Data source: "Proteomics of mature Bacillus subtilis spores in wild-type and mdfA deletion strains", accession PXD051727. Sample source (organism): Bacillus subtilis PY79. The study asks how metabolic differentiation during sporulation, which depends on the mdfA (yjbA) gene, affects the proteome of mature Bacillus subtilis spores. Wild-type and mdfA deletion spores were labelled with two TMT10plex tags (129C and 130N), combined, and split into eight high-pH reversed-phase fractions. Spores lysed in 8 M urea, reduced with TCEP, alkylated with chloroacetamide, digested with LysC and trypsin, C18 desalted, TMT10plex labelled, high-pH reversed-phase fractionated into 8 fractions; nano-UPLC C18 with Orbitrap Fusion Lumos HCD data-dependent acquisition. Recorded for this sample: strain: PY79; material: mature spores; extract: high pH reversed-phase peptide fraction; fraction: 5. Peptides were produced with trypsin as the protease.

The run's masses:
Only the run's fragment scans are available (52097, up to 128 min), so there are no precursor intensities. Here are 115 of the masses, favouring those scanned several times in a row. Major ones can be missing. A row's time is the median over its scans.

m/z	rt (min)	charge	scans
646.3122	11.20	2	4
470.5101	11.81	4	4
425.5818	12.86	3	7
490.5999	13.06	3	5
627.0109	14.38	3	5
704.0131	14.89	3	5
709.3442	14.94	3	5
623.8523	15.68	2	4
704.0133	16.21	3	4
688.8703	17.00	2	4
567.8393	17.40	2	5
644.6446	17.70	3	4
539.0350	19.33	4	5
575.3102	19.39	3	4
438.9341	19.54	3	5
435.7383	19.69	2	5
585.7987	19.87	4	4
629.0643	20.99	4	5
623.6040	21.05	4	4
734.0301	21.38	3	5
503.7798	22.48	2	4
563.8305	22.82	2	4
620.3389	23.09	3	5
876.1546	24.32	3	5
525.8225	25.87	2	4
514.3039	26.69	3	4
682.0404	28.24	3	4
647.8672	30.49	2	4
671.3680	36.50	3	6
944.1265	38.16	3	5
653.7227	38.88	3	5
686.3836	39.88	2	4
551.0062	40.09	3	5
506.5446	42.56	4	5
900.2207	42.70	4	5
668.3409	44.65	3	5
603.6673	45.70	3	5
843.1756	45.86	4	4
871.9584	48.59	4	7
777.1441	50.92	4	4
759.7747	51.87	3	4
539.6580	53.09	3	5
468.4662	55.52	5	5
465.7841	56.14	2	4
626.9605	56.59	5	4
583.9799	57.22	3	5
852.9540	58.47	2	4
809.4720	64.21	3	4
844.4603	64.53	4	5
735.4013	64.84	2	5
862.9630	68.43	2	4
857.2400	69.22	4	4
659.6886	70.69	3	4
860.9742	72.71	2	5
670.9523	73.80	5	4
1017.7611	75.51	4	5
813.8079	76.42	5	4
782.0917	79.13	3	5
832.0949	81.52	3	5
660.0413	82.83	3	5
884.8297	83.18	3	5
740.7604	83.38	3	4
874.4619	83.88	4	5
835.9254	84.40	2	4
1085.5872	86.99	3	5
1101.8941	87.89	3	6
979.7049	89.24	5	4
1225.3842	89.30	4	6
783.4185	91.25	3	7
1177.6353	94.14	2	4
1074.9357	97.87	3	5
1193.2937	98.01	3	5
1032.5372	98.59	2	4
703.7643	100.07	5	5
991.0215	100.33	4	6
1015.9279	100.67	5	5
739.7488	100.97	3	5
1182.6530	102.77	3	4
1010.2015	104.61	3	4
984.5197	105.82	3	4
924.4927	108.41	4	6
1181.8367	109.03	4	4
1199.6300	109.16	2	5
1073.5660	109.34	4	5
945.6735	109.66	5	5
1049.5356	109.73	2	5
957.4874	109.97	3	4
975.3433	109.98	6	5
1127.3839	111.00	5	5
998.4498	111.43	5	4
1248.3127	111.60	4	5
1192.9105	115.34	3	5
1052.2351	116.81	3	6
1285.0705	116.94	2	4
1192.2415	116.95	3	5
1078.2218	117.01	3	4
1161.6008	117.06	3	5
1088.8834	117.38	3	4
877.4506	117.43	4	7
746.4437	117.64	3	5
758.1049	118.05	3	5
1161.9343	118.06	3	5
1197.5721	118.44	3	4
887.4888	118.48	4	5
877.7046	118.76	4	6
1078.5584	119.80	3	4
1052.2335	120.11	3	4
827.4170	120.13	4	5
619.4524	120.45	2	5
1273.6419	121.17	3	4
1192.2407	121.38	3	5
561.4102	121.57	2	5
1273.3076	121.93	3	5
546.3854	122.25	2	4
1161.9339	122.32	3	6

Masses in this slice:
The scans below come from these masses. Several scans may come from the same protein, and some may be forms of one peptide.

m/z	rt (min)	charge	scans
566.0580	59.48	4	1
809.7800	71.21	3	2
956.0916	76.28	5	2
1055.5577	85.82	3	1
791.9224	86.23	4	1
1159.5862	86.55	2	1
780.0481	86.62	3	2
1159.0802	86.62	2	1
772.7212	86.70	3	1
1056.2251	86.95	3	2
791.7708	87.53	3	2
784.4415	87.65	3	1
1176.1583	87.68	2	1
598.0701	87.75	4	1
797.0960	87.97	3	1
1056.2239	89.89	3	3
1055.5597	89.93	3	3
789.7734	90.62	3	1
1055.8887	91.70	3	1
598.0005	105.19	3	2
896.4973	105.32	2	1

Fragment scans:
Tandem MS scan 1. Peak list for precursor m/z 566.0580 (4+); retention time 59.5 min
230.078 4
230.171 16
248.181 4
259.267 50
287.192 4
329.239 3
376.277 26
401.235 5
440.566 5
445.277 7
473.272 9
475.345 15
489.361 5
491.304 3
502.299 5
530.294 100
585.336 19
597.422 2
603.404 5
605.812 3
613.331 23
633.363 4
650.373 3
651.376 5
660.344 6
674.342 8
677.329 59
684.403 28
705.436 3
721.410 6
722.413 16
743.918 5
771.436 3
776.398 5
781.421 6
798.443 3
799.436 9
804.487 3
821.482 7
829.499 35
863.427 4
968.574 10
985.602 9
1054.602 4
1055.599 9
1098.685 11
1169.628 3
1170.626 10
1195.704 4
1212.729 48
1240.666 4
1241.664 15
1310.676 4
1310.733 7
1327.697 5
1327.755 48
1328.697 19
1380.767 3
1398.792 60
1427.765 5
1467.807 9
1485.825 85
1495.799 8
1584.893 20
Ion assignments: y1 at 376.277, y2 at 489.361, y3 at 603.404, y5 at 829.499, y6 at 985.602, y7 at 1098.685, y8 at 1212.729, y9 at 1327.755, y10 at 1398.792, y11 at 1485.825, y12 at 1584.893, b1 at 287.192, b2 at 473.272, b3 at 530.294, b4 at 677.329, b5 at 776.398, b6 at 863.427, y6-NH3 at 968.574, y8-NH3 at 1195.704, y9-NH3 at 1310.733, y11-H2O at 1467.807, b4-CH4SO at 613.331, b6-CH4SO at 799.436, a2 at 445.277, a3 at 502.299, int(DN) at 230.078, tag ion at 230.171
Putative IDs:
#1 [TMT6plex]-GWGM[Oxidation]VSADNIRPENLK[TMT6plex] [almost certain]
Source protein: Putative sporulation hydrolase CotR (cotR, O06996)

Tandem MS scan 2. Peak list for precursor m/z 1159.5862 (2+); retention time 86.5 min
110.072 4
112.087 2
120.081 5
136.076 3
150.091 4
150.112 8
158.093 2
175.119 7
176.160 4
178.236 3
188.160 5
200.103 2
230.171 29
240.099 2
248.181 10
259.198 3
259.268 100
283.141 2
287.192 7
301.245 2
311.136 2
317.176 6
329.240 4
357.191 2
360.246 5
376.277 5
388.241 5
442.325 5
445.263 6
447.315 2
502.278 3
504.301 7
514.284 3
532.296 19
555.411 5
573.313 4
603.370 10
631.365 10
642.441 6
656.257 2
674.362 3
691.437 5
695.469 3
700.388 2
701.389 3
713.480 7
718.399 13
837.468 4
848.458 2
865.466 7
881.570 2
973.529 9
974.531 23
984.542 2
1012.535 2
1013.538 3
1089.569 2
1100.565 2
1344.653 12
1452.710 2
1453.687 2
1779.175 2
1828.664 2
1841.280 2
Ion assignments: y1 at 175.119, y4 at 502.278, y5 at 573.313, y6 at 674.362, y8 at 973.529, b1 at 287.192, b2 at 388.241, b3 at 445.263, b4 at 532.296, b5 at 631.365, b6 at 718.399, b7 at 865.466, b8 at 1012.535, y1-NH3 at 158.093, y3-NH3 at 357.191, b4-H2O at 514.284, b6-H2O at 700.388, a1 at 259.198, a2 at 360.246, a4 at 504.301, a5 at 603.370, a7 at 837.468, a8 at 984.542, R-NH3 immonium at 112.087, F immonium at 120.081, tag ion at 230.171, b6-H2O 13C at 701.389, y8 13C at 974.531, b8 13C at 1013.538
Putative IDs:
#1 [TMT6plex]-GTGSVSFFSEDWLTAQQAR at M+2 [almost certain]
Source protein: Uncharacterized protein YpeP (ypeP, P54164)

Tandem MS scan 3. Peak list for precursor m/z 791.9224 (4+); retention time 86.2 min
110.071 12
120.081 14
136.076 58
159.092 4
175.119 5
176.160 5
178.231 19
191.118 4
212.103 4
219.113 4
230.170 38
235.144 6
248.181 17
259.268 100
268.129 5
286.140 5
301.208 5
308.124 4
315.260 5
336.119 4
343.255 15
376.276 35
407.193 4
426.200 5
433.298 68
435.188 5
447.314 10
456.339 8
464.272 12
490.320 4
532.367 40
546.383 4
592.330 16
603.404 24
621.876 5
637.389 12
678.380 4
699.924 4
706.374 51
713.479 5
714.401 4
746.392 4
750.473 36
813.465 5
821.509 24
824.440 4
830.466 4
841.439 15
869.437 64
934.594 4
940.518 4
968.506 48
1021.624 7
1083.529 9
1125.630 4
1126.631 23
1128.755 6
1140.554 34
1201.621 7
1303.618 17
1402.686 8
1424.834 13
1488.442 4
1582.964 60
Ion assignments: y1 at 376.276, y2 at 433.298, y3 at 532.367, y4 at 603.404, y5 at 750.473, y6 at 821.509, y7 at 934.594, y8 at 1021.624, b1 at 301.208, b2 at 464.272, b3 at 592.330, b4 at 706.374, b5 at 869.437, b6 at 968.506, b7 at 1083.529, b8 at 1140.554, b9 at 1303.618, b10 at 1402.686, a4 at 678.380, a5 at 841.439, int(AF-CO) at 191.118, int(NP) at 212.103, int(AF) at 219.113, int(PST-H2O) at 268.129, int(PST) at 286.140, int(DGY) at 336.119, int(YVDG) at 435.188, F immonium at 120.081, Y immonium at 136.076, tag ion at 230.170
Putative IDs:
#1 [TMT6plex]-AYQNYVDGYVVATNPSTASIAFAVGK[TMT6plex] [almost certain]
Source protein: Putative sporulation hydrolase CotR (cotR, O06996)

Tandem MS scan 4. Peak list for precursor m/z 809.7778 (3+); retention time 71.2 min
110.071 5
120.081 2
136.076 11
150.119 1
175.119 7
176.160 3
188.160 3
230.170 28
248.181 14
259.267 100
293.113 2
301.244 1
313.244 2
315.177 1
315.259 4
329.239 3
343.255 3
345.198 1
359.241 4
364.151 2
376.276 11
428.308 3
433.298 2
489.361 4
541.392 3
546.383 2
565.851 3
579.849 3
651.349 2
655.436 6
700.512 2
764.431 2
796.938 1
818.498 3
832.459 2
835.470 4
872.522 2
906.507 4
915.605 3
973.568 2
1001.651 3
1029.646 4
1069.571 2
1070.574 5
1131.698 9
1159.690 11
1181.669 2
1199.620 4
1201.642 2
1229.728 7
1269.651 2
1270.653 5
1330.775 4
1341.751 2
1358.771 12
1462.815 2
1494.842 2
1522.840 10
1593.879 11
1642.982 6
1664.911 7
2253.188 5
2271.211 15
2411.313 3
Ion assignments: y1 at 175.119, y3 at 359.241, y5 at 651.349, y6 at 764.431, y7 at 835.470, y8 at 906.507, y9 at 1069.571, y11 at 1269.651, b1 at 343.255, b2 at 700.512, b4 at 915.605, b5 at 1029.646, b6++ at 579.849, b7 at 1229.728, b8 at 1358.771, b10++ at 796.938, b11++ at 832.459, b15++ at 1070.574, b8-NH3 at 1341.751, a1 at 315.259, a5 at 1001.651, a8 at 1330.775, int(AEY) at 364.151, Y immonium at 136.076, tag ion at 230.170
Putative IDs:
#1 [TMT6plex]-LK[TMT6plex]TNNEAEYAALYEAIR [almost certain]
Source protein: Uncharacterized protein YpeP (ypeP, P54164)

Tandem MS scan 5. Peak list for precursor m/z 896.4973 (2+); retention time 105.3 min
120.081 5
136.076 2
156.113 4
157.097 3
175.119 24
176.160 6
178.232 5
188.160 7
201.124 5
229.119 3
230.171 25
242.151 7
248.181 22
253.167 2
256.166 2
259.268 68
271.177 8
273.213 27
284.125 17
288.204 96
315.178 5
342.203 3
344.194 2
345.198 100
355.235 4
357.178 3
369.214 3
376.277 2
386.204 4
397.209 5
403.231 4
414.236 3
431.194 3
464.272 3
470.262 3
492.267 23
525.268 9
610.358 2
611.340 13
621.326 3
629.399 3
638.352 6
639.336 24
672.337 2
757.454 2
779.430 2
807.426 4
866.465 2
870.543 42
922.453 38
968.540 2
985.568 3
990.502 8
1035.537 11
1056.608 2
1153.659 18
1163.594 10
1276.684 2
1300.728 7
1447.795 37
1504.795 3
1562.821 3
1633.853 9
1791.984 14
Ion assignments: y1 at 175.119, y2 at 288.204, y3 at 403.231, y5 at 629.399, y6 at 757.454, y7 at 870.543, y8 at 985.568, y9 at 1056.608, y10 at 1153.659, y11 at 1300.728, y12 at 1447.795, b1 at 345.198, b2 at 492.267, b3 at 639.336, b5 at 807.426, b6 at 922.453, b7 at 1035.537, b8 at 1163.594, b9 at 1276.684, b11 at 1504.795, y2-NH3 at 271.177, y3-NH3 at 386.204, y8-NH3 at 968.540, b3-H2O at 621.326, a2 at 464.272, a3 at 611.340, a5 at 779.430, parent at 1791.984, int(DL-CO) at 201.124, int(DL) at 229.119, int(LQ) at 242.151, int(PAD) at 284.125, int(LID) at 342.203, int(LQL) at 355.235, int(DLQ) at 357.178, int(PADL) at 397.209, int(FPAD) at 431.194, int(DLQL) at 470.262, int(PADLQ) at 525.268, int(PADLQL) at 638.352, F immonium at 120.081, tag ion at 230.171
Putative IDs:
#1 [TMT6plex]-N[Deamidated]FFPADLQLIDLR [almost certain]
Source protein: Putative sporulation hydrolase CotR (cotR, O06996)

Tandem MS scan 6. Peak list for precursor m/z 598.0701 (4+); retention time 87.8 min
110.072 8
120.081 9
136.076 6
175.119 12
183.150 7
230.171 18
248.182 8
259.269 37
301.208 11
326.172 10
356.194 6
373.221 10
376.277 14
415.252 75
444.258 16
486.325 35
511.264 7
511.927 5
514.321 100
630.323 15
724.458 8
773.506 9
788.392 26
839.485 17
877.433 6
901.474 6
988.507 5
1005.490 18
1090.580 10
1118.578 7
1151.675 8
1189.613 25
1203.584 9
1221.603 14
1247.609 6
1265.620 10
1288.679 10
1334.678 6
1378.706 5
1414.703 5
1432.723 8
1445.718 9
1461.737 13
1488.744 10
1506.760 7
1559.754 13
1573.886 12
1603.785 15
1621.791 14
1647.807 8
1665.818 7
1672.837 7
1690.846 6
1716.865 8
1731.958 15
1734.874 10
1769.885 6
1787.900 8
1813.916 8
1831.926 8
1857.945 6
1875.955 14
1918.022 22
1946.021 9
Ion assignments: y1 at 175.119, y3 at 373.221, y4 at 444.258, y6 at 630.323, y8 at 788.392, y9 at 901.474, y10 at 988.507, y16 at 1665.818, y18 at 1875.955, b1 at 301.208, b2 at 415.252, b3 at 514.321, b5 at 724.458, b6 at 877.433, b7 at 1005.490, b8 at 1118.578, b9 at 1189.613, b10 at 1288.679, b17 at 1946.021, y3-NH3 at 356.194, y16-H2O at 1647.807, y18-H2O at 1857.945, a3 at 486.325, a8 at 1090.580, a17 at 1918.022, tag ion at 230.171
Putative IDs:
#1 [TMT6plex]-ANVPLDQIAVLSIGTGEAPTR, carrying a calcium ion in place of two protons (+37.947 Da) at an undetermined site [highly likely]
Source protein: Putative sporulation hydrolase CotR (cotR, O06996)

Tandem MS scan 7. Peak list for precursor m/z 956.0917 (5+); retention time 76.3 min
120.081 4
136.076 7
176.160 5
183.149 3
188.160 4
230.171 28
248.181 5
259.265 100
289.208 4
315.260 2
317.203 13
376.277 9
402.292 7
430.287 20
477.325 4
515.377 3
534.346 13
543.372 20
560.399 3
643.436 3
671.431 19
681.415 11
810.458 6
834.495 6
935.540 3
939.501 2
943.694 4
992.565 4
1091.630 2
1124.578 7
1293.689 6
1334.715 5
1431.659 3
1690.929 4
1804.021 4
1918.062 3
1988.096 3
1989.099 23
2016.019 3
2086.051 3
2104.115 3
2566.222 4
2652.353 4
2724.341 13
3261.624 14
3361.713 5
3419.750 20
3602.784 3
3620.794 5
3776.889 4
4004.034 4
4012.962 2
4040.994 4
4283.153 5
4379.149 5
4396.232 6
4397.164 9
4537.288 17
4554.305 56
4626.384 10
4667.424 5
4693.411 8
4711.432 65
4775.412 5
Ion assignments: none
Putative IDs: no reliable match

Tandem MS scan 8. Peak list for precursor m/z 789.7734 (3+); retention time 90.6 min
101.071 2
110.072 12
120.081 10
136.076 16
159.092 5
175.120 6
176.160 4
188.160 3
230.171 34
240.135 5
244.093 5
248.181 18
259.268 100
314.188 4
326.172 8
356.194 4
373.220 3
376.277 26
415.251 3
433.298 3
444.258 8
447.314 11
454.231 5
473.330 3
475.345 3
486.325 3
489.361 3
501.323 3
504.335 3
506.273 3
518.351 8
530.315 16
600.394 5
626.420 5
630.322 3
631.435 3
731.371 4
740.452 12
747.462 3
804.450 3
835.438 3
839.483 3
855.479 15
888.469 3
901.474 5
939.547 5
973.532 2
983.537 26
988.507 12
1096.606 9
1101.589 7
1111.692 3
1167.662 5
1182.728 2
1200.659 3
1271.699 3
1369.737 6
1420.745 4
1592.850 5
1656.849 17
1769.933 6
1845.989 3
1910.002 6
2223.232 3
Ion assignments: none
Putative IDs: no confident match

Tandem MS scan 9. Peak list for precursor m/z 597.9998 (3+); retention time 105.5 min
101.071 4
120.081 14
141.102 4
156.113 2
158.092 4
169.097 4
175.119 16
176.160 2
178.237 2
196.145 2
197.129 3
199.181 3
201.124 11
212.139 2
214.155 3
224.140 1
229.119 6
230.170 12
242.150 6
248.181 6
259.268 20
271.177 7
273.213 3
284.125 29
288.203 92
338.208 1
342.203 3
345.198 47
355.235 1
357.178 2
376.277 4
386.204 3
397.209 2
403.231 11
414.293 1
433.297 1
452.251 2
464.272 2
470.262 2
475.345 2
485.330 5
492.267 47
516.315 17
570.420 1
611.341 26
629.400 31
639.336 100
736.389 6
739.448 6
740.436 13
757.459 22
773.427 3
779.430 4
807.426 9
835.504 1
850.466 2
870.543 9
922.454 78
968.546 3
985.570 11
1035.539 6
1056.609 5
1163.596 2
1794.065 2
Same neutral mass as scan 5, at another charge and at about the same time. The peaks in common include scan 5's y1, y2, y3, y5, y6, y7, y8 and y9.
Ion assignments: y1 at 175.119, y2 at 288.203, y3 at 403.231, y4 at 516.315, y5 at 629.400, y6 at 757.459, y7 at 870.543, y8 at 985.570, y9 at 1056.609, b1 at 345.198, b2 at 492.267, b3 at 639.336, b4 at 736.389, b5 at 807.426, b6 at 922.454, b7 at 1035.539, b8 at 1163.596, y1-NH3 at 158.092, y2-NH3 at 271.177, y3-NH3 at 386.204, y6-H2O at 739.448, y6-NH3 at 740.436, y8-NH3 at 968.546, a2 at 464.272, a3 at 611.341, a5 at 779.430, int(PA-CO) at 141.102, int(PA) at 169.097, int(DL-CO) at 201.124, int(LQ-CO) at 214.155, int(DL) at 229.119, int(LQ) at 242.150, int(PAD) at 284.125, int(LID) at 342.203, int(LQL) at 355.235, int(DLQ) at 357.178, int(PADL) at 397.209, int(DLQL) at 470.262, Q immonium at 101.071, F immonium at 120.081, tag ion at 230.170
Putative IDs:
#1 [TMT6plex]-N[Deamidated]FFPADLQLIDLR [almost certain]
Source protein: Putative sporulation hydrolase CotR (cotR, O06996)

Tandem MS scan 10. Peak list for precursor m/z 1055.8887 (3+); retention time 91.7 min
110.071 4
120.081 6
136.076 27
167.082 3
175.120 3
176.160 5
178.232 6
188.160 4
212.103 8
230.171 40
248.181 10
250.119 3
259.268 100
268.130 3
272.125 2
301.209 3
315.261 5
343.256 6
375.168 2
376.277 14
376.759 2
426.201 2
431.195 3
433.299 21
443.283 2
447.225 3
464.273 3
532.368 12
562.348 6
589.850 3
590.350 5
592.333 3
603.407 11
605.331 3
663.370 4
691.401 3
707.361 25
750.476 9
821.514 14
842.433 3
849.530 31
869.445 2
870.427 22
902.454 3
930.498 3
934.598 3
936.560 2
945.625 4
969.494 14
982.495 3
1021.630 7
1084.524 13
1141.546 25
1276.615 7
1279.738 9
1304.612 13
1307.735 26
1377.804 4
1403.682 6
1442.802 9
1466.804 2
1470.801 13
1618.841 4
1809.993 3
Relative to scan 3, this peptide measures about 0.98 Da heavier. Recurring here: scan 3's y1, y2, y3, y4, y5, y6, y7 and y8. Moved by the same mass: that scan's b4 to 707.361, b5 to 870.427, b6 to 969.494, b7 to 1084.524, b8 to 1141.546.
Ion assignments: y1 at 376.277, y2 at 433.299, y3 at 532.368, y4 at 603.407, y5 at 750.476, y6 at 821.514, y7 at 934.598, y8 at 1021.630, y12 at 1377.804, b1 at 301.209, b2 at 464.273, b3 at 592.333, b4 at 707.361, b5 at 870.427, b6 at 969.494, b7 at 1084.524, b8 at 1141.546, b9 at 1304.612, b10 at 1403.682, a5 at 842.433, a9 at 1276.615, int(NP) at 212.103, int(VDG) at 272.125, F immonium at 120.081, Y immonium at 136.076, tag ion at 230.171
Putative IDs:
#1 [TMT6plex]-AYQN[Deamidated]YVDGYVVATNPSTASIAFAVGK[TMT6plex] [almost certain]
Source protein: Putative sporulation hydrolase CotR (cotR, O06996)

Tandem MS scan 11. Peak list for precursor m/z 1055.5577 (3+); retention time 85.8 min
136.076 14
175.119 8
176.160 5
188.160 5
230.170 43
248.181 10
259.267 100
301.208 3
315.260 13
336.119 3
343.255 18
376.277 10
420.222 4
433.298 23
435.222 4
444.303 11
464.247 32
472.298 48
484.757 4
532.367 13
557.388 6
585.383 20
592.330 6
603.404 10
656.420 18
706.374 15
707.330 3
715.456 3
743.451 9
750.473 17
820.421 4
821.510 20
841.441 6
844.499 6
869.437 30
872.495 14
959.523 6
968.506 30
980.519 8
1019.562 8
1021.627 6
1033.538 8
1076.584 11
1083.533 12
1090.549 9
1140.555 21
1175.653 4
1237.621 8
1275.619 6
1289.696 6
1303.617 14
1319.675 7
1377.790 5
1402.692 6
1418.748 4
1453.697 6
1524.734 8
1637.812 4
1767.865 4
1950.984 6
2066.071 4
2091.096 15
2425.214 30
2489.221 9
The same neutral mass as scan 3, in a different charge state and at about the same time. Shared peaks include that scan's b10, y1, y2, y3, y4, y5, y6 and y8.
Ion assignments: y1 at 376.277, y2 at 433.298, y3 at 532.367, y4 at 603.404, y5 at 750.473, y6 at 821.510, y8 at 1021.627, y12 at 1377.790, b1 at 301.208, b3 at 592.330, b4 at 706.374, b5 at 869.437, b6 at 968.506, b7 at 1083.533, b8 at 1140.555, b9 at 1303.617, b10 at 1402.692, a5 at 841.441, a9 at 1275.619, int(DGY) at 336.119, Y immonium at 136.076, tag ion at 230.170
Putative IDs:
#1 [TMT6plex]-AYQNYVDGYVVATNPSTASIAFAVGK[TMT6plex] [almost certain]
Source protein: Putative sporulation hydrolase CotR (cotR, O06996)
Apparently also in the isolation window: [TMT6plex]-LEIASEFGVNLGADTTSR (2+), giving y1 at 175.119, y4 at 464.247, b2 at 472.298, b3 at 585.383, b4 at 656.420, y7 at 707.330, b5 at 743.451, y8 at 820.421, b6 at 872.495, b7 at 1019.562, b8 at 1076.584, y11 at 1090.549, b9 at 1175.653, y12 at 1237.621, b10 at 1289.696, y14 at 1453.697, y15 at 1524.734, y16 at 1637.812

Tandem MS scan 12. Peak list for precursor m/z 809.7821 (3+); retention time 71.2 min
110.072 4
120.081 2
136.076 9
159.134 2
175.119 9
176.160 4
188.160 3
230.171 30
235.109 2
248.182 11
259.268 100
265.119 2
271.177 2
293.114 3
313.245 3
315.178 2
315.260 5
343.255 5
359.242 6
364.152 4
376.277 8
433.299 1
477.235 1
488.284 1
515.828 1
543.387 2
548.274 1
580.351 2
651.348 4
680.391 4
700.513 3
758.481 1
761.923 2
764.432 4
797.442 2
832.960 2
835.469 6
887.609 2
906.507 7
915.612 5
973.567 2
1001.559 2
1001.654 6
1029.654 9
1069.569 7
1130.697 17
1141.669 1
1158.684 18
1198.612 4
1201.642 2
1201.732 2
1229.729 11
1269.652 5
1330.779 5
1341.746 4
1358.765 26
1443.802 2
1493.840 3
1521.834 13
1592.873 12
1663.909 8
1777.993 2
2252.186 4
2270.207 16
Same precursor as scan 4 and at about the same time. Recurring here: that scan's y1, y3, y5, y6, y7, y8, y9 and y11.
Ion assignments: y1 at 175.119, y3 at 359.242, y4 at 488.284, y5 at 651.348, y6 at 764.432, y7 at 835.469, y8 at 906.507, y9 at 1069.569, y10 at 1198.612, y11 at 1269.652, b1 at 343.255, b2 at 700.513, b4 at 915.612, b5 at 1029.654, b6 at 1158.684, b7 at 1229.729, b8 at 1358.765, b9 at 1521.834, b10 at 1592.873, b11 at 1663.909, y2-NH3 at 271.177, b6-NH3 at 1141.669, b8-NH3 at 1341.746, a1 at 315.260, a4 at 887.609, a5 at 1001.654, a6 at 1130.697, a7 at 1201.732, a8 at 1330.779, a9 at 1493.840, int(YA) at 235.109, int(EY-CO) at 265.119, int(EY) at 293.114, int(AEY) at 364.152, int(ALYE) at 477.235, Y immonium at 136.076, tag ion at 230.171
Putative IDs:
#1 [TMT6plex]-LK[TMT6plex]TNNEAEYAALYEAIR [almost certain]
Source protein: Uncharacterized protein YpeP (ypeP, P54164)

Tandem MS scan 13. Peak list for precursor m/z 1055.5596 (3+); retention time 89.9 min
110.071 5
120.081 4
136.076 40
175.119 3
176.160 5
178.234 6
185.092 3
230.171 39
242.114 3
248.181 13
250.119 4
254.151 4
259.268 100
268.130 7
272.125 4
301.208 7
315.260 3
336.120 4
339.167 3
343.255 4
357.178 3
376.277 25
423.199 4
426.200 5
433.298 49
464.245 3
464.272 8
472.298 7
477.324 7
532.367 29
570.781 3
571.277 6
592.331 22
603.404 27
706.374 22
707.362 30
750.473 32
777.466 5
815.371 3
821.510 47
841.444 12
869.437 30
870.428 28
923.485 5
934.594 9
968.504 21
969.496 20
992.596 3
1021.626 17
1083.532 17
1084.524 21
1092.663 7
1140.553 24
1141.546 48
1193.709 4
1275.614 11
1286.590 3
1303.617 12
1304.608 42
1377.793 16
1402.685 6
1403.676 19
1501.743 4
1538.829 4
Same neutral mass as scan 3, at another charge, but 4 min later. Recurring here: that scan's y1, y2, y3, y4, y5, y6, y7 and y8.
Ion assignments: y1 at 376.277, y2 at 433.298, y3 at 532.367, y4 at 603.404, y5 at 750.473, y6 at 821.510, y7 at 934.594, y8 at 1021.626, y9 at 1092.663, y10 at 1193.709, y12 at 1377.793, b1 at 301.208, b2 at 464.272, b3 at 592.331, b4 at 706.374, b5 at 869.437, b6 at 968.504, b7 at 1083.532, b8 at 1140.553, b9 at 1303.617, b10 at 1402.685, b11 at 1501.743, b9-NH3 at 1286.590, a5 at 841.444, int(PS) at 185.092, int(VDG) at 272.125, int(DGY) at 336.120, int(PSTA) at 357.178, F immonium at 120.081, Y immonium at 136.076, tag ion at 230.171
Putative IDs:
#1 [TMT6plex]-AYQNYVDGYVVATNPSTASIAFAVGK[TMT6plex] [almost certain]
Source protein: Putative sporulation hydrolase CotR (cotR, O06996)

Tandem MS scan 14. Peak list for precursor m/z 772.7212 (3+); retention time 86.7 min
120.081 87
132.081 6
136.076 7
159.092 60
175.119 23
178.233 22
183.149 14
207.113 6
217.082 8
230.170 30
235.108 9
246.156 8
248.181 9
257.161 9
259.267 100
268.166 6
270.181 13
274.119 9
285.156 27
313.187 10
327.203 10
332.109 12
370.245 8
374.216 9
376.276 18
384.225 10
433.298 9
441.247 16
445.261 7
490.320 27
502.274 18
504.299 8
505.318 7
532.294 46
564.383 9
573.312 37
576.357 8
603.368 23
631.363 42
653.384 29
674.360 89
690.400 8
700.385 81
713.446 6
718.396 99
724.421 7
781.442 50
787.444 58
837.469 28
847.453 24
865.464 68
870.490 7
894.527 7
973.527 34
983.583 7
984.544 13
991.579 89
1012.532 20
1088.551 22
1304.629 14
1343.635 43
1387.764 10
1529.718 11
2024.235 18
Ion assignments: y1 at 175.119, y2 at 246.156, y3 at 374.216, y4 at 502.274, y5 at 573.312, y6 at 674.360, y7 at 787.444, y8 at 973.527, y9 at 1088.551, y11 at 1304.629, b3 at 445.261, b4 at 532.294, b5 at 631.363, b6 at 718.396, b7 at 865.464, b8 at 1012.532, b11 at 1343.635, b12 at 1529.718, b6-H2O at 700.385, b7-H2O at 847.453, a4 at 504.299, a5 at 603.368, a6 at 690.400, a7 at 837.469, a8 at 984.544, int(SF-CO) at 207.113, int(SE) at 217.082, int(SF) at 235.108, int(SED) at 332.109, F immonium at 120.081, W immonium at 159.092, tag ion at 230.170
Putative IDs:
#1 [TMT6plex]-GTGSVSFFSEDWLTAQQAR [almost certain]
Source protein: Uncharacterized protein YpeP (ypeP, P54164)

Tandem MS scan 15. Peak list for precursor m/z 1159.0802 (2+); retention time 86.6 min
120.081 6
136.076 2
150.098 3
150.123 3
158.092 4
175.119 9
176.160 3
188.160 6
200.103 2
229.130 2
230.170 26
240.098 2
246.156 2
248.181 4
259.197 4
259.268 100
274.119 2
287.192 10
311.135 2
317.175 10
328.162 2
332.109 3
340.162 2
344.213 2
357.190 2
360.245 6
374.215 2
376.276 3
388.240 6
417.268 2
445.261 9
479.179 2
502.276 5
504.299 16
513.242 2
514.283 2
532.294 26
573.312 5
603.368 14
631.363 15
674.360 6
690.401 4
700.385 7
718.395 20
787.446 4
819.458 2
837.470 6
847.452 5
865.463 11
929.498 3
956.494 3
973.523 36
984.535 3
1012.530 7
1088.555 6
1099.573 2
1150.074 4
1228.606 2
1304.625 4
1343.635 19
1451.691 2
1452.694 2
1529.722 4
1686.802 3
Ion assignments: y1 at 175.119, y2 at 246.156, y3 at 374.215, y4 at 502.276, y5 at 573.312, y6 at 674.360, y7 at 787.446, y8 at 973.523, y9 at 1088.555, y11 at 1304.625, y12 at 1451.691, b1 at 287.192, b2 at 388.240, b3 at 445.261, b4 at 532.294, b5 at 631.363, b6 at 718.395, b7 at 865.463, b8 at 1012.530, b9 at 1099.573, b10 at 1228.606, b11 at 1343.635, b12 at 1529.722, y1-NH3 at 158.092, y2-NH3 at 229.130, y3-NH3 at 357.190, y8-NH3 at 956.494, b4-H2O at 514.283, b6-H2O at 700.385, b7-H2O at 847.452, a1 at 259.197, a2 at 360.245, a3 at 417.268, a4 at 504.299, a5 at 603.368, a6 at 690.401, a7 at 837.470, a8 at 984.535, parent-NH3++ at 1150.074, int(AQ) at 200.103, int(AQQ) at 328.162, int(SED) at 332.109, int(FSED) at 479.179, F immonium at 120.081, tag ion at 230.170, y12 13C at 1452.694
Putative IDs:
#1 [TMT6plex]-GTGSVSFFSEDWLTAQQAR at M+1 [almost certain]
Source protein: Uncharacterized protein YpeP (ypeP, P54164)

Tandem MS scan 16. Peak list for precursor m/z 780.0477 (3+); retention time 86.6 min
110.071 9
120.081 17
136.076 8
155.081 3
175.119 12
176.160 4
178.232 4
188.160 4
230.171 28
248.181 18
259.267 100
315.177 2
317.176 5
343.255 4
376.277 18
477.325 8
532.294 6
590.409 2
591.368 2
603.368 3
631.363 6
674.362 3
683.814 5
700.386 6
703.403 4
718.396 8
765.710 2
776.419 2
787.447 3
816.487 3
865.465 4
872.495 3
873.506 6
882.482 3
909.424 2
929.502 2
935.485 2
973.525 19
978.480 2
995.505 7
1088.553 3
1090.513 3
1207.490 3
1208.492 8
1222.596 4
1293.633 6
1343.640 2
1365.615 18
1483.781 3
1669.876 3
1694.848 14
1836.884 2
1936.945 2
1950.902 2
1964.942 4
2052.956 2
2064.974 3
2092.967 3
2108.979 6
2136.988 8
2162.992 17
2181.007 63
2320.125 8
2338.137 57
Against scan 14, the neutral mass is about 21.98 Da heavier. Shared peaks include scan 14's b5, b6, b7, y1, y6, y7, y8 and y9. Shifted by that mass: that scan's b11 to 1365.615.
Ion assignments: y1 at 175.119, y6 at 674.362, y7 at 787.447, y8 at 973.525, y9 at 1088.553, y17 at 1950.902, b4 at 532.294, b5 at 631.363, b6 at 718.396, b7 at 865.465, b11 at 1365.615, b15 at 1836.884, b16 at 1964.942, b17 at 2092.967, b6-H2O at 700.386, a5 at 603.368, parent at 2338.137, F immonium at 120.081, tag ion at 230.171
Putative IDs:
#1 [TMT6plex]-GTGSVSFFSEDWLTAQQAR, carrying a sodium ion in place of a proton (+21.982 Da) at an undetermined site [highly likely]
Source protein: Uncharacterized protein YpeP (ypeP, P54164)

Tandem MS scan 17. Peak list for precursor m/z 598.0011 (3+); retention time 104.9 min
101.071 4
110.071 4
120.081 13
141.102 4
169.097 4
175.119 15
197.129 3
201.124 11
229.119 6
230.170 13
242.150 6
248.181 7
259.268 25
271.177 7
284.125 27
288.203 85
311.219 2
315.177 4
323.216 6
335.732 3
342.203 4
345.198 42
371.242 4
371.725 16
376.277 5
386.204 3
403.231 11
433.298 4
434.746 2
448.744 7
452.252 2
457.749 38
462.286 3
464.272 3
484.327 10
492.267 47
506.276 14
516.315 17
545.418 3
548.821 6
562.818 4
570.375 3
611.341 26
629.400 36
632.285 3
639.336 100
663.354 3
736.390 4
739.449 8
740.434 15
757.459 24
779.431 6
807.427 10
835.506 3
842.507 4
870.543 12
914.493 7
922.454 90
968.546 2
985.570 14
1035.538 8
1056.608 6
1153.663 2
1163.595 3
The same neutral mass as scan 5, at another charge and at about the same time. Recurring here: scan 5's y2, y3, y5, y6, y7, y8, y9 and y10.
Ion assignments: y1 at 175.119, y2 at 288.203, y3 at 403.231, y4 at 516.315, y5 at 629.400, y6 at 757.459, y7 at 870.543, y8 at 985.570, y9 at 1056.608, y10 at 1153.663, b1 at 345.198, b2 at 492.267, b3 at 639.336, b4 at 736.390, b5 at 807.427, b6 at 922.454, b7 at 1035.538, b8 at 1163.595, y2-NH3 at 271.177, y3-NH3 at 386.204, y6-H2O at 739.449, y6-NH3 at 740.434, y8-NH3 at 968.546, a2 at 464.272, a3 at 611.341, a5 at 779.431, int(PA-CO) at 141.102, int(PA) at 169.097, int(DL-CO) at 201.124, int(DL) at 229.119, int(LQ) at 242.150, int(PAD) at 284.125, int(LID) at 342.203, Q immonium at 101.071, F immonium at 120.081, tag ion at 230.170
Putative IDs:
#1 [TMT6plex]-N[Deamidated]FFPADLQLIDLR [almost certain]
Source protein: Putative sporulation hydrolase CotR (cotR, O06996)

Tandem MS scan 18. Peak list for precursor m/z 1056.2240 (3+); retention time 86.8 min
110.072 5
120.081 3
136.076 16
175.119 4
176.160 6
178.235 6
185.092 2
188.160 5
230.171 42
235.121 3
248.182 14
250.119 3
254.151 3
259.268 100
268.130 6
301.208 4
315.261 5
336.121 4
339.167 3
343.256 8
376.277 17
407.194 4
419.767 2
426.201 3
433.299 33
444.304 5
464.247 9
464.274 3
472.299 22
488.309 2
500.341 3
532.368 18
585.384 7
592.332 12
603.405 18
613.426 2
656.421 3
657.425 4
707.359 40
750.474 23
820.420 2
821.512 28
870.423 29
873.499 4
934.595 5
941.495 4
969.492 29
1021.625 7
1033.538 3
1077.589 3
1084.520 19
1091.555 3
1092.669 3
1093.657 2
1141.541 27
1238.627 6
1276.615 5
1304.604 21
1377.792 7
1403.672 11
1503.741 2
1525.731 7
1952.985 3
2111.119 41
Ion assignments: y1 at 376.277, y2 at 433.299, y3 at 532.368, y4 at 603.405, y5 at 750.474, y6 at 821.512, y7 at 934.595, y8 at 1021.625, y9 at 1092.669, y12 at 1377.792, b1 at 301.208, b2 at 464.274, b3 at 592.332, b4 at 707.359, b5 at 870.423, b6 at 969.492, b7 at 1084.520, b8 at 1141.541, b9 at 1304.604, b10 at 1403.672, a6 at 941.495, a9 at 1276.615, int(PS) at 185.092, int(DGY) at 336.121, F immonium at 120.081, Y immonium at 136.076, tag ion at 230.171
Putative IDs:
#1 [TMT6plex]-AYQN[Deamidated]YVDGYVVATNPSTASIAFAVGK[TMT6plex] at M+1 [highly likely]
Source protein: Putative sporulation hydrolase CotR (cotR, O06996)

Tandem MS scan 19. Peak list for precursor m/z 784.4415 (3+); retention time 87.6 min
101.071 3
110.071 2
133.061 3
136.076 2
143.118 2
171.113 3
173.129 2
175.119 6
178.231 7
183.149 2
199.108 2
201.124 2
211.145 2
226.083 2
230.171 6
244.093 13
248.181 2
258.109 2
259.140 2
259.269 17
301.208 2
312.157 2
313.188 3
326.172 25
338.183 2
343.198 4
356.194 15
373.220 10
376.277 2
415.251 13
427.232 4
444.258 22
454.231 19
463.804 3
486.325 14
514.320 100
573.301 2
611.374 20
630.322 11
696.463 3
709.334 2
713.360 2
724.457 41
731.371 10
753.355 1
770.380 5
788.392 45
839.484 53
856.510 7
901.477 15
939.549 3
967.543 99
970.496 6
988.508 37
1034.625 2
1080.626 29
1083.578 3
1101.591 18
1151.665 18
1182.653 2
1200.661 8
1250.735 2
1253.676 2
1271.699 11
Compared with scan 6, this peptide measures about 37.95 Da lighter. The peaks in common include scan 6's b5, y1, y3, y4, y6, y8, y9 and y10. Moved by the same mass: that scan's b6 to 839.484, b7 to 967.543, b8 to 1080.626, b9 to 1151.665, b10 to 1250.735.
Ion assignments: y1 at 175.119, y3 at 373.220, y4 at 444.258, y5 at 573.301, y6 at 630.322, y7 at 731.371, y8 at 788.392, y9 at 901.477, y10 at 988.508, y11 at 1101.591, y12 at 1200.661, y13 at 1271.699, b1 at 301.208, b2 at 415.251, b3 at 514.320, b4 at 611.374, b5 at 724.457, b6 at 839.484, b7 at 967.543, b8 at 1080.626, b9 at 1151.665, b10 at 1250.735, y2-NH3 at 259.140, y3-NH3 at 356.194, y4-NH3 at 427.232, y7-H2O at 713.360, y8-H2O at 770.380, y10-H2O at 970.496, y11-H2O at 1083.578, y12-H2O at 1182.653, a3 at 486.325, a5 at 696.463, a7 at 939.549, int(AV-CO) at 143.118, int(AV) at 171.113, int(LS-CO) at 173.129, int(PL-CO) at 183.149, int(PT) at 199.108, int(LS) at 201.124, int(PL) at 211.145, int(DQ) at 244.093, int(GEA) at 258.109, int(QIA) at 313.188, int(PLD) at 326.172, int(PLDQ) at 454.231, Q immonium at 101.071, tag ion at 230.171
Putative IDs:
#1 [TMT6plex]-ANVPLDQIAVLSIGTGEAPTR [almost certain]
Source protein: Putative sporulation hydrolase CotR (cotR, O06996)

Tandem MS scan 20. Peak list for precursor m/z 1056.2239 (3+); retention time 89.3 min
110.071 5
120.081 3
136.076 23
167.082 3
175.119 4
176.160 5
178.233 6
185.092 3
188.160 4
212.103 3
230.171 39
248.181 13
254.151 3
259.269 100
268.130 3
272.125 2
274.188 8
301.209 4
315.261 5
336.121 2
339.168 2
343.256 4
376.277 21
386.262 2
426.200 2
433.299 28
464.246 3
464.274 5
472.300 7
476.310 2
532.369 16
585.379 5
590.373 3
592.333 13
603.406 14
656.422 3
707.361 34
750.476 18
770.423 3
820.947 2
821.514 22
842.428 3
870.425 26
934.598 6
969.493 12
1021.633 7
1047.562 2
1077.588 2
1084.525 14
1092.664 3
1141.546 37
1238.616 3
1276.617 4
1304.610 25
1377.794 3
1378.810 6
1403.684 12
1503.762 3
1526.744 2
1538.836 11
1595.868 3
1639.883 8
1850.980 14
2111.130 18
Ion assignments: y1 at 376.277, y2 at 433.299, y3 at 532.369, y4 at 603.406, y5 at 750.476, y6 at 821.514, y7 at 934.598, y8 at 1021.633, y9 at 1092.664, y12 at 1377.794, b1 at 301.209, b2 at 464.274, b3 at 592.333, b4 at 707.361, b5 at 870.425, b6 at 969.493, b7 at 1084.525, b8 at 1141.546, b9 at 1304.610, b10 at 1403.684, a5 at 842.428, a9 at 1276.617, int(PS-H2O) at 167.082, int(PS) at 185.092, int(NP) at 212.103, int(VDG) at 272.125, int(DGY) at 336.121, F immonium at 120.081, Y immonium at 136.076, tag ion at 230.171
Putative IDs:
#1 [TMT6plex]-AYQN[Deamidated]YVDGYVVATNPSTASIAFAVGK[TMT6plex] at M+1 [highly likely]
Source protein: Putative sporulation hydrolase CotR (cotR, O06996)

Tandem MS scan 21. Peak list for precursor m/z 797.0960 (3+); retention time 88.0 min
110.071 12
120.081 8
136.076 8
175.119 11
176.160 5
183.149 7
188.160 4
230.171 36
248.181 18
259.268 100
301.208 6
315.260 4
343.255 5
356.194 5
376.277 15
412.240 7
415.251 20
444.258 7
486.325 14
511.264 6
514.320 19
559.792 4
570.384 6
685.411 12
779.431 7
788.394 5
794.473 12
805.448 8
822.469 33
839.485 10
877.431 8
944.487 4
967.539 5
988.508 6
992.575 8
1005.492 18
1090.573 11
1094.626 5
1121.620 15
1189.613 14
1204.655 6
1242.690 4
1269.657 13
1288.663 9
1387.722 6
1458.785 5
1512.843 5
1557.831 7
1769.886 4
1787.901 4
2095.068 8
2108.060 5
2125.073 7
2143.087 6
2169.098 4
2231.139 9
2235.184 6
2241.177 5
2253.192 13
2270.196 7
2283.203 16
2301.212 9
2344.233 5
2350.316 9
Relative to scan 19, the neutral mass is about 37.96 Da heavier. Recurring here: scan 19's b1, b2, b3, y1, y4, y8 and y10. Moved by the same mass: that scan's b7 to 1005.492, b9 to 1189.613.
Ion assignments: y1 at 175.119, y4 at 444.258, y8 at 788.394, y10 at 988.508, y15 at 1512.843, b1 at 301.208, b2 at 415.251, b3 at 514.320, b7 at 1005.492, b9 at 1189.613, y3-NH3 at 356.194, a3 at 486.325, tag ion at 230.171
Putative IDs:
#1 [TMT6plex]-ANVPLDQIAVLSIGTGEAPTR and a potassium ion in place of a proton (+37.956 Da), position not fixed by the fragments [highly likely]
Source protein: Putative sporulation hydrolase CotR (cotR, O06996)

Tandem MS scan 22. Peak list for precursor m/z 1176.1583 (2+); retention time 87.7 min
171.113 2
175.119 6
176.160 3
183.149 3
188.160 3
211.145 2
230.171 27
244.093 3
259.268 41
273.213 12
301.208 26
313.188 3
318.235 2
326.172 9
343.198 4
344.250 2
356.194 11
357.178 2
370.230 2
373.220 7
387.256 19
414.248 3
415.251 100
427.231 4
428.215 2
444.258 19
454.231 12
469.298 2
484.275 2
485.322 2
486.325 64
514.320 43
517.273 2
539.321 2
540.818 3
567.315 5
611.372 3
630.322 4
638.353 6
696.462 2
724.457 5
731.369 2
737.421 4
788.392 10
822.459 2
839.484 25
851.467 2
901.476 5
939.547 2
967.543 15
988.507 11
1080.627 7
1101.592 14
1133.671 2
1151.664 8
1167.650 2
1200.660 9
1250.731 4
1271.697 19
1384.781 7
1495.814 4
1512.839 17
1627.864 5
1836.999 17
The same neutral mass as scan 19, at another charge and at about the same time. Shared peaks include that scan's y6, y7, y8, y9, y10, y11, y12 and y13.
Ion assignments: y1 at 175.119, y3 at 373.220, y4 at 444.258, y6 at 630.322, y7 at 731.369, y8 at 788.392, y9 at 901.476, y10 at 988.507, y11 at 1101.592, y12 at 1200.660, y13 at 1271.697, y14 at 1384.781, y15 at 1512.839, y16 at 1627.864, b1 at 301.208, b2 at 415.251, b3 at 514.320, b4 at 611.372, b5 at 724.457, b6 at 839.484, b7 at 967.543, b8 at 1080.627, b9 at 1151.664, b10 at 1250.731, y3-NH3 at 356.194, y4-NH3 at 427.231, y15-NH3 at 1495.814, b6-NH3 at 822.459, a1 at 273.213, a2 at 387.256, a3 at 486.325, a5 at 696.462, a7 at 939.547, parent-NH3++ at 1167.650, int(AV) at 171.113, int(PL-CO) at 183.149, int(PL) at 211.145, int(DQ) at 244.093, int(QIA) at 313.188, int(PLD) at 326.172, int(LDQ) at 357.178, int(DQIA) at 428.215, int(PLDQ) at 454.231, int(PLDQI) at 567.315, int(PLDQIA) at 638.353, tag ion at 230.171
Putative IDs:
#1 [TMT6plex]-ANVPLDQIAVLSIGTGEAPTR [almost certain]
Source protein: Putative sporulation hydrolase CotR (cotR, O06996)

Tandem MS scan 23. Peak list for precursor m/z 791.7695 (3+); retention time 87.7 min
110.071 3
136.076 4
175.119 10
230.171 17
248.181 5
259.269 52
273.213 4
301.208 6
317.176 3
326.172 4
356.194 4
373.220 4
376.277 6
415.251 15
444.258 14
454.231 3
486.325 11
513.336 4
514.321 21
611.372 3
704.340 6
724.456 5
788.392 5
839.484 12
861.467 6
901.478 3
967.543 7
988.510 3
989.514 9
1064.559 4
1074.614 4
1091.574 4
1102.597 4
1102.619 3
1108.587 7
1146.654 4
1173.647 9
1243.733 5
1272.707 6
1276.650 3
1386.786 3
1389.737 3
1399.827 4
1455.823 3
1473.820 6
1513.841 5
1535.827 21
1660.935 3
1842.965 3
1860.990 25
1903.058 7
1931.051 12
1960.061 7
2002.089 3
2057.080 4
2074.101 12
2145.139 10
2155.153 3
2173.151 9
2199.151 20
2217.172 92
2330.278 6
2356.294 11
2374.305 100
Compared with scan 19, this peptide measures about 21.98 Da heavier. Recurring here: that scan's b4, b5, y1, y3, y4, y8, y9 and y10. Shifted by that mass: that scan's b6 to 861.467, b9 to 1173.647, b10 to 1272.707.
Ion assignments: y1 at 175.119, y3 at 373.220, y4 at 444.258, y8 at 788.392, y9 at 901.478, y10 at 988.510, b1 at 301.208, b2 at 415.251, b3 at 514.321, b4 at 611.372, b5 at 724.456, b6 at 861.467, b9 at 1173.647, b10 at 1272.707, y3-NH3 at 356.194, y18-NH3 at 1842.965, a1 at 273.213, a3 at 486.325, tag ion at 230.171
Putative IDs:
#1 [TMT6plex]-ANVPLDQIAVLSIGTGEAPTR with a sodium ion in place of a proton (+21.982 Da) (unlocalised) [highly likely]
Source protein: Putative sporulation hydrolase CotR (cotR, O06996)

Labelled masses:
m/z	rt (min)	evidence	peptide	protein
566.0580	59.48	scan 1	[TMT6plex]-GWGM[Oxidation]VSADNIRPENLK[TMT6plex]	cotR
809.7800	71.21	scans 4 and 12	[TMT6plex]-LK[TMT6plex]TNNEAEYAALYEAIR	ypeP
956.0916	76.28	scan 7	unknown	-
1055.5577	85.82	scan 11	[TMT6plex]-AYQNYVDGYVVATNPSTASIAFAVGK[TMT6plex]	cotR
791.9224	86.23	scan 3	[TMT6plex]-AYQNYVDGYVVATNPSTASIAFAVGK[TMT6plex]	cotR
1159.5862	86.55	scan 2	[TMT6plex]-GTGSVSFFSEDWLTAQQAR at M+2	ypeP
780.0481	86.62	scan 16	[TMT6plex]-GTGSVSFFSEDWLTAQQAR plus a sodium ion in place of a proton (+21.982 Da), site not determined	ypeP
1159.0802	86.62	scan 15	[TMT6plex]-GTGSVSFFSEDWLTAQQAR at M+1	ypeP
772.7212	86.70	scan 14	[TMT6plex]-GTGSVSFFSEDWLTAQQAR	ypeP
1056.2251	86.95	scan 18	[TMT6plex]-AYQN[Deamidated]YVDGYVVATNPSTASIAFAVGK[TMT6plex] at M+1	cotR
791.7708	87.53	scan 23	[TMT6plex]-ANVPLDQIAVLSIGTGEAPTR + a sodium ion in place of a proton (+21.982 Da) (site open)	cotR
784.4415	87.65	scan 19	[TMT6plex]-ANVPLDQIAVLSIGTGEAPTR	cotR
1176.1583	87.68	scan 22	[TMT6plex]-ANVPLDQIAVLSIGTGEAPTR	cotR
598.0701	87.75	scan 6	[TMT6plex]-ANVPLDQIAVLSIGTGEAPTR + a calcium ion in place of two protons (+37.947 Da) (site open)	cotR
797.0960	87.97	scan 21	[TMT6plex]-ANVPLDQIAVLSIGTGEAPTR and a potassium ion in place of a proton (+37.956 Da), position not fixed by the fragments	cotR
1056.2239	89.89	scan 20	[TMT6plex]-AYQN[Deamidated]YVDGYVVATNPSTASIAFAVGK[TMT6plex] at M+1	cotR
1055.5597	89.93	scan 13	[TMT6plex]-AYQNYVDGYVVATNPSTASIAFAVGK[TMT6plex]	cotR
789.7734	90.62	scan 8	unknown	-
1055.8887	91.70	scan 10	[TMT6plex]-AYQN[Deamidated]YVDGYVVATNPSTASIAFAVGK[TMT6plex]	cotR
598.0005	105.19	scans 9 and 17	[TMT6plex]-N[Deamidated]FFPADLQLIDLR	cotR
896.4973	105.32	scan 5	[TMT6plex]-N[Deamidated]FFPADLQLIDLR	cotR

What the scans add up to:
- Scans 1, 3, 5, 6, 9, 10, 11, 13, 17, 18, 19, 20, 21, 22 and 23: 4 peptides of Putative sporulation hydrolase CotR (cotR, O06996). These scans cover residues 99-111, 163-209 and 216-231 of its 320 residues.
- Scans 2, 4, 12, 14, 15 and 16: 2 peptides of Uncharacterized protein YpeP (ypeP, P54164). These scans cover residues 13-31 and 115-131 of its 226 residues.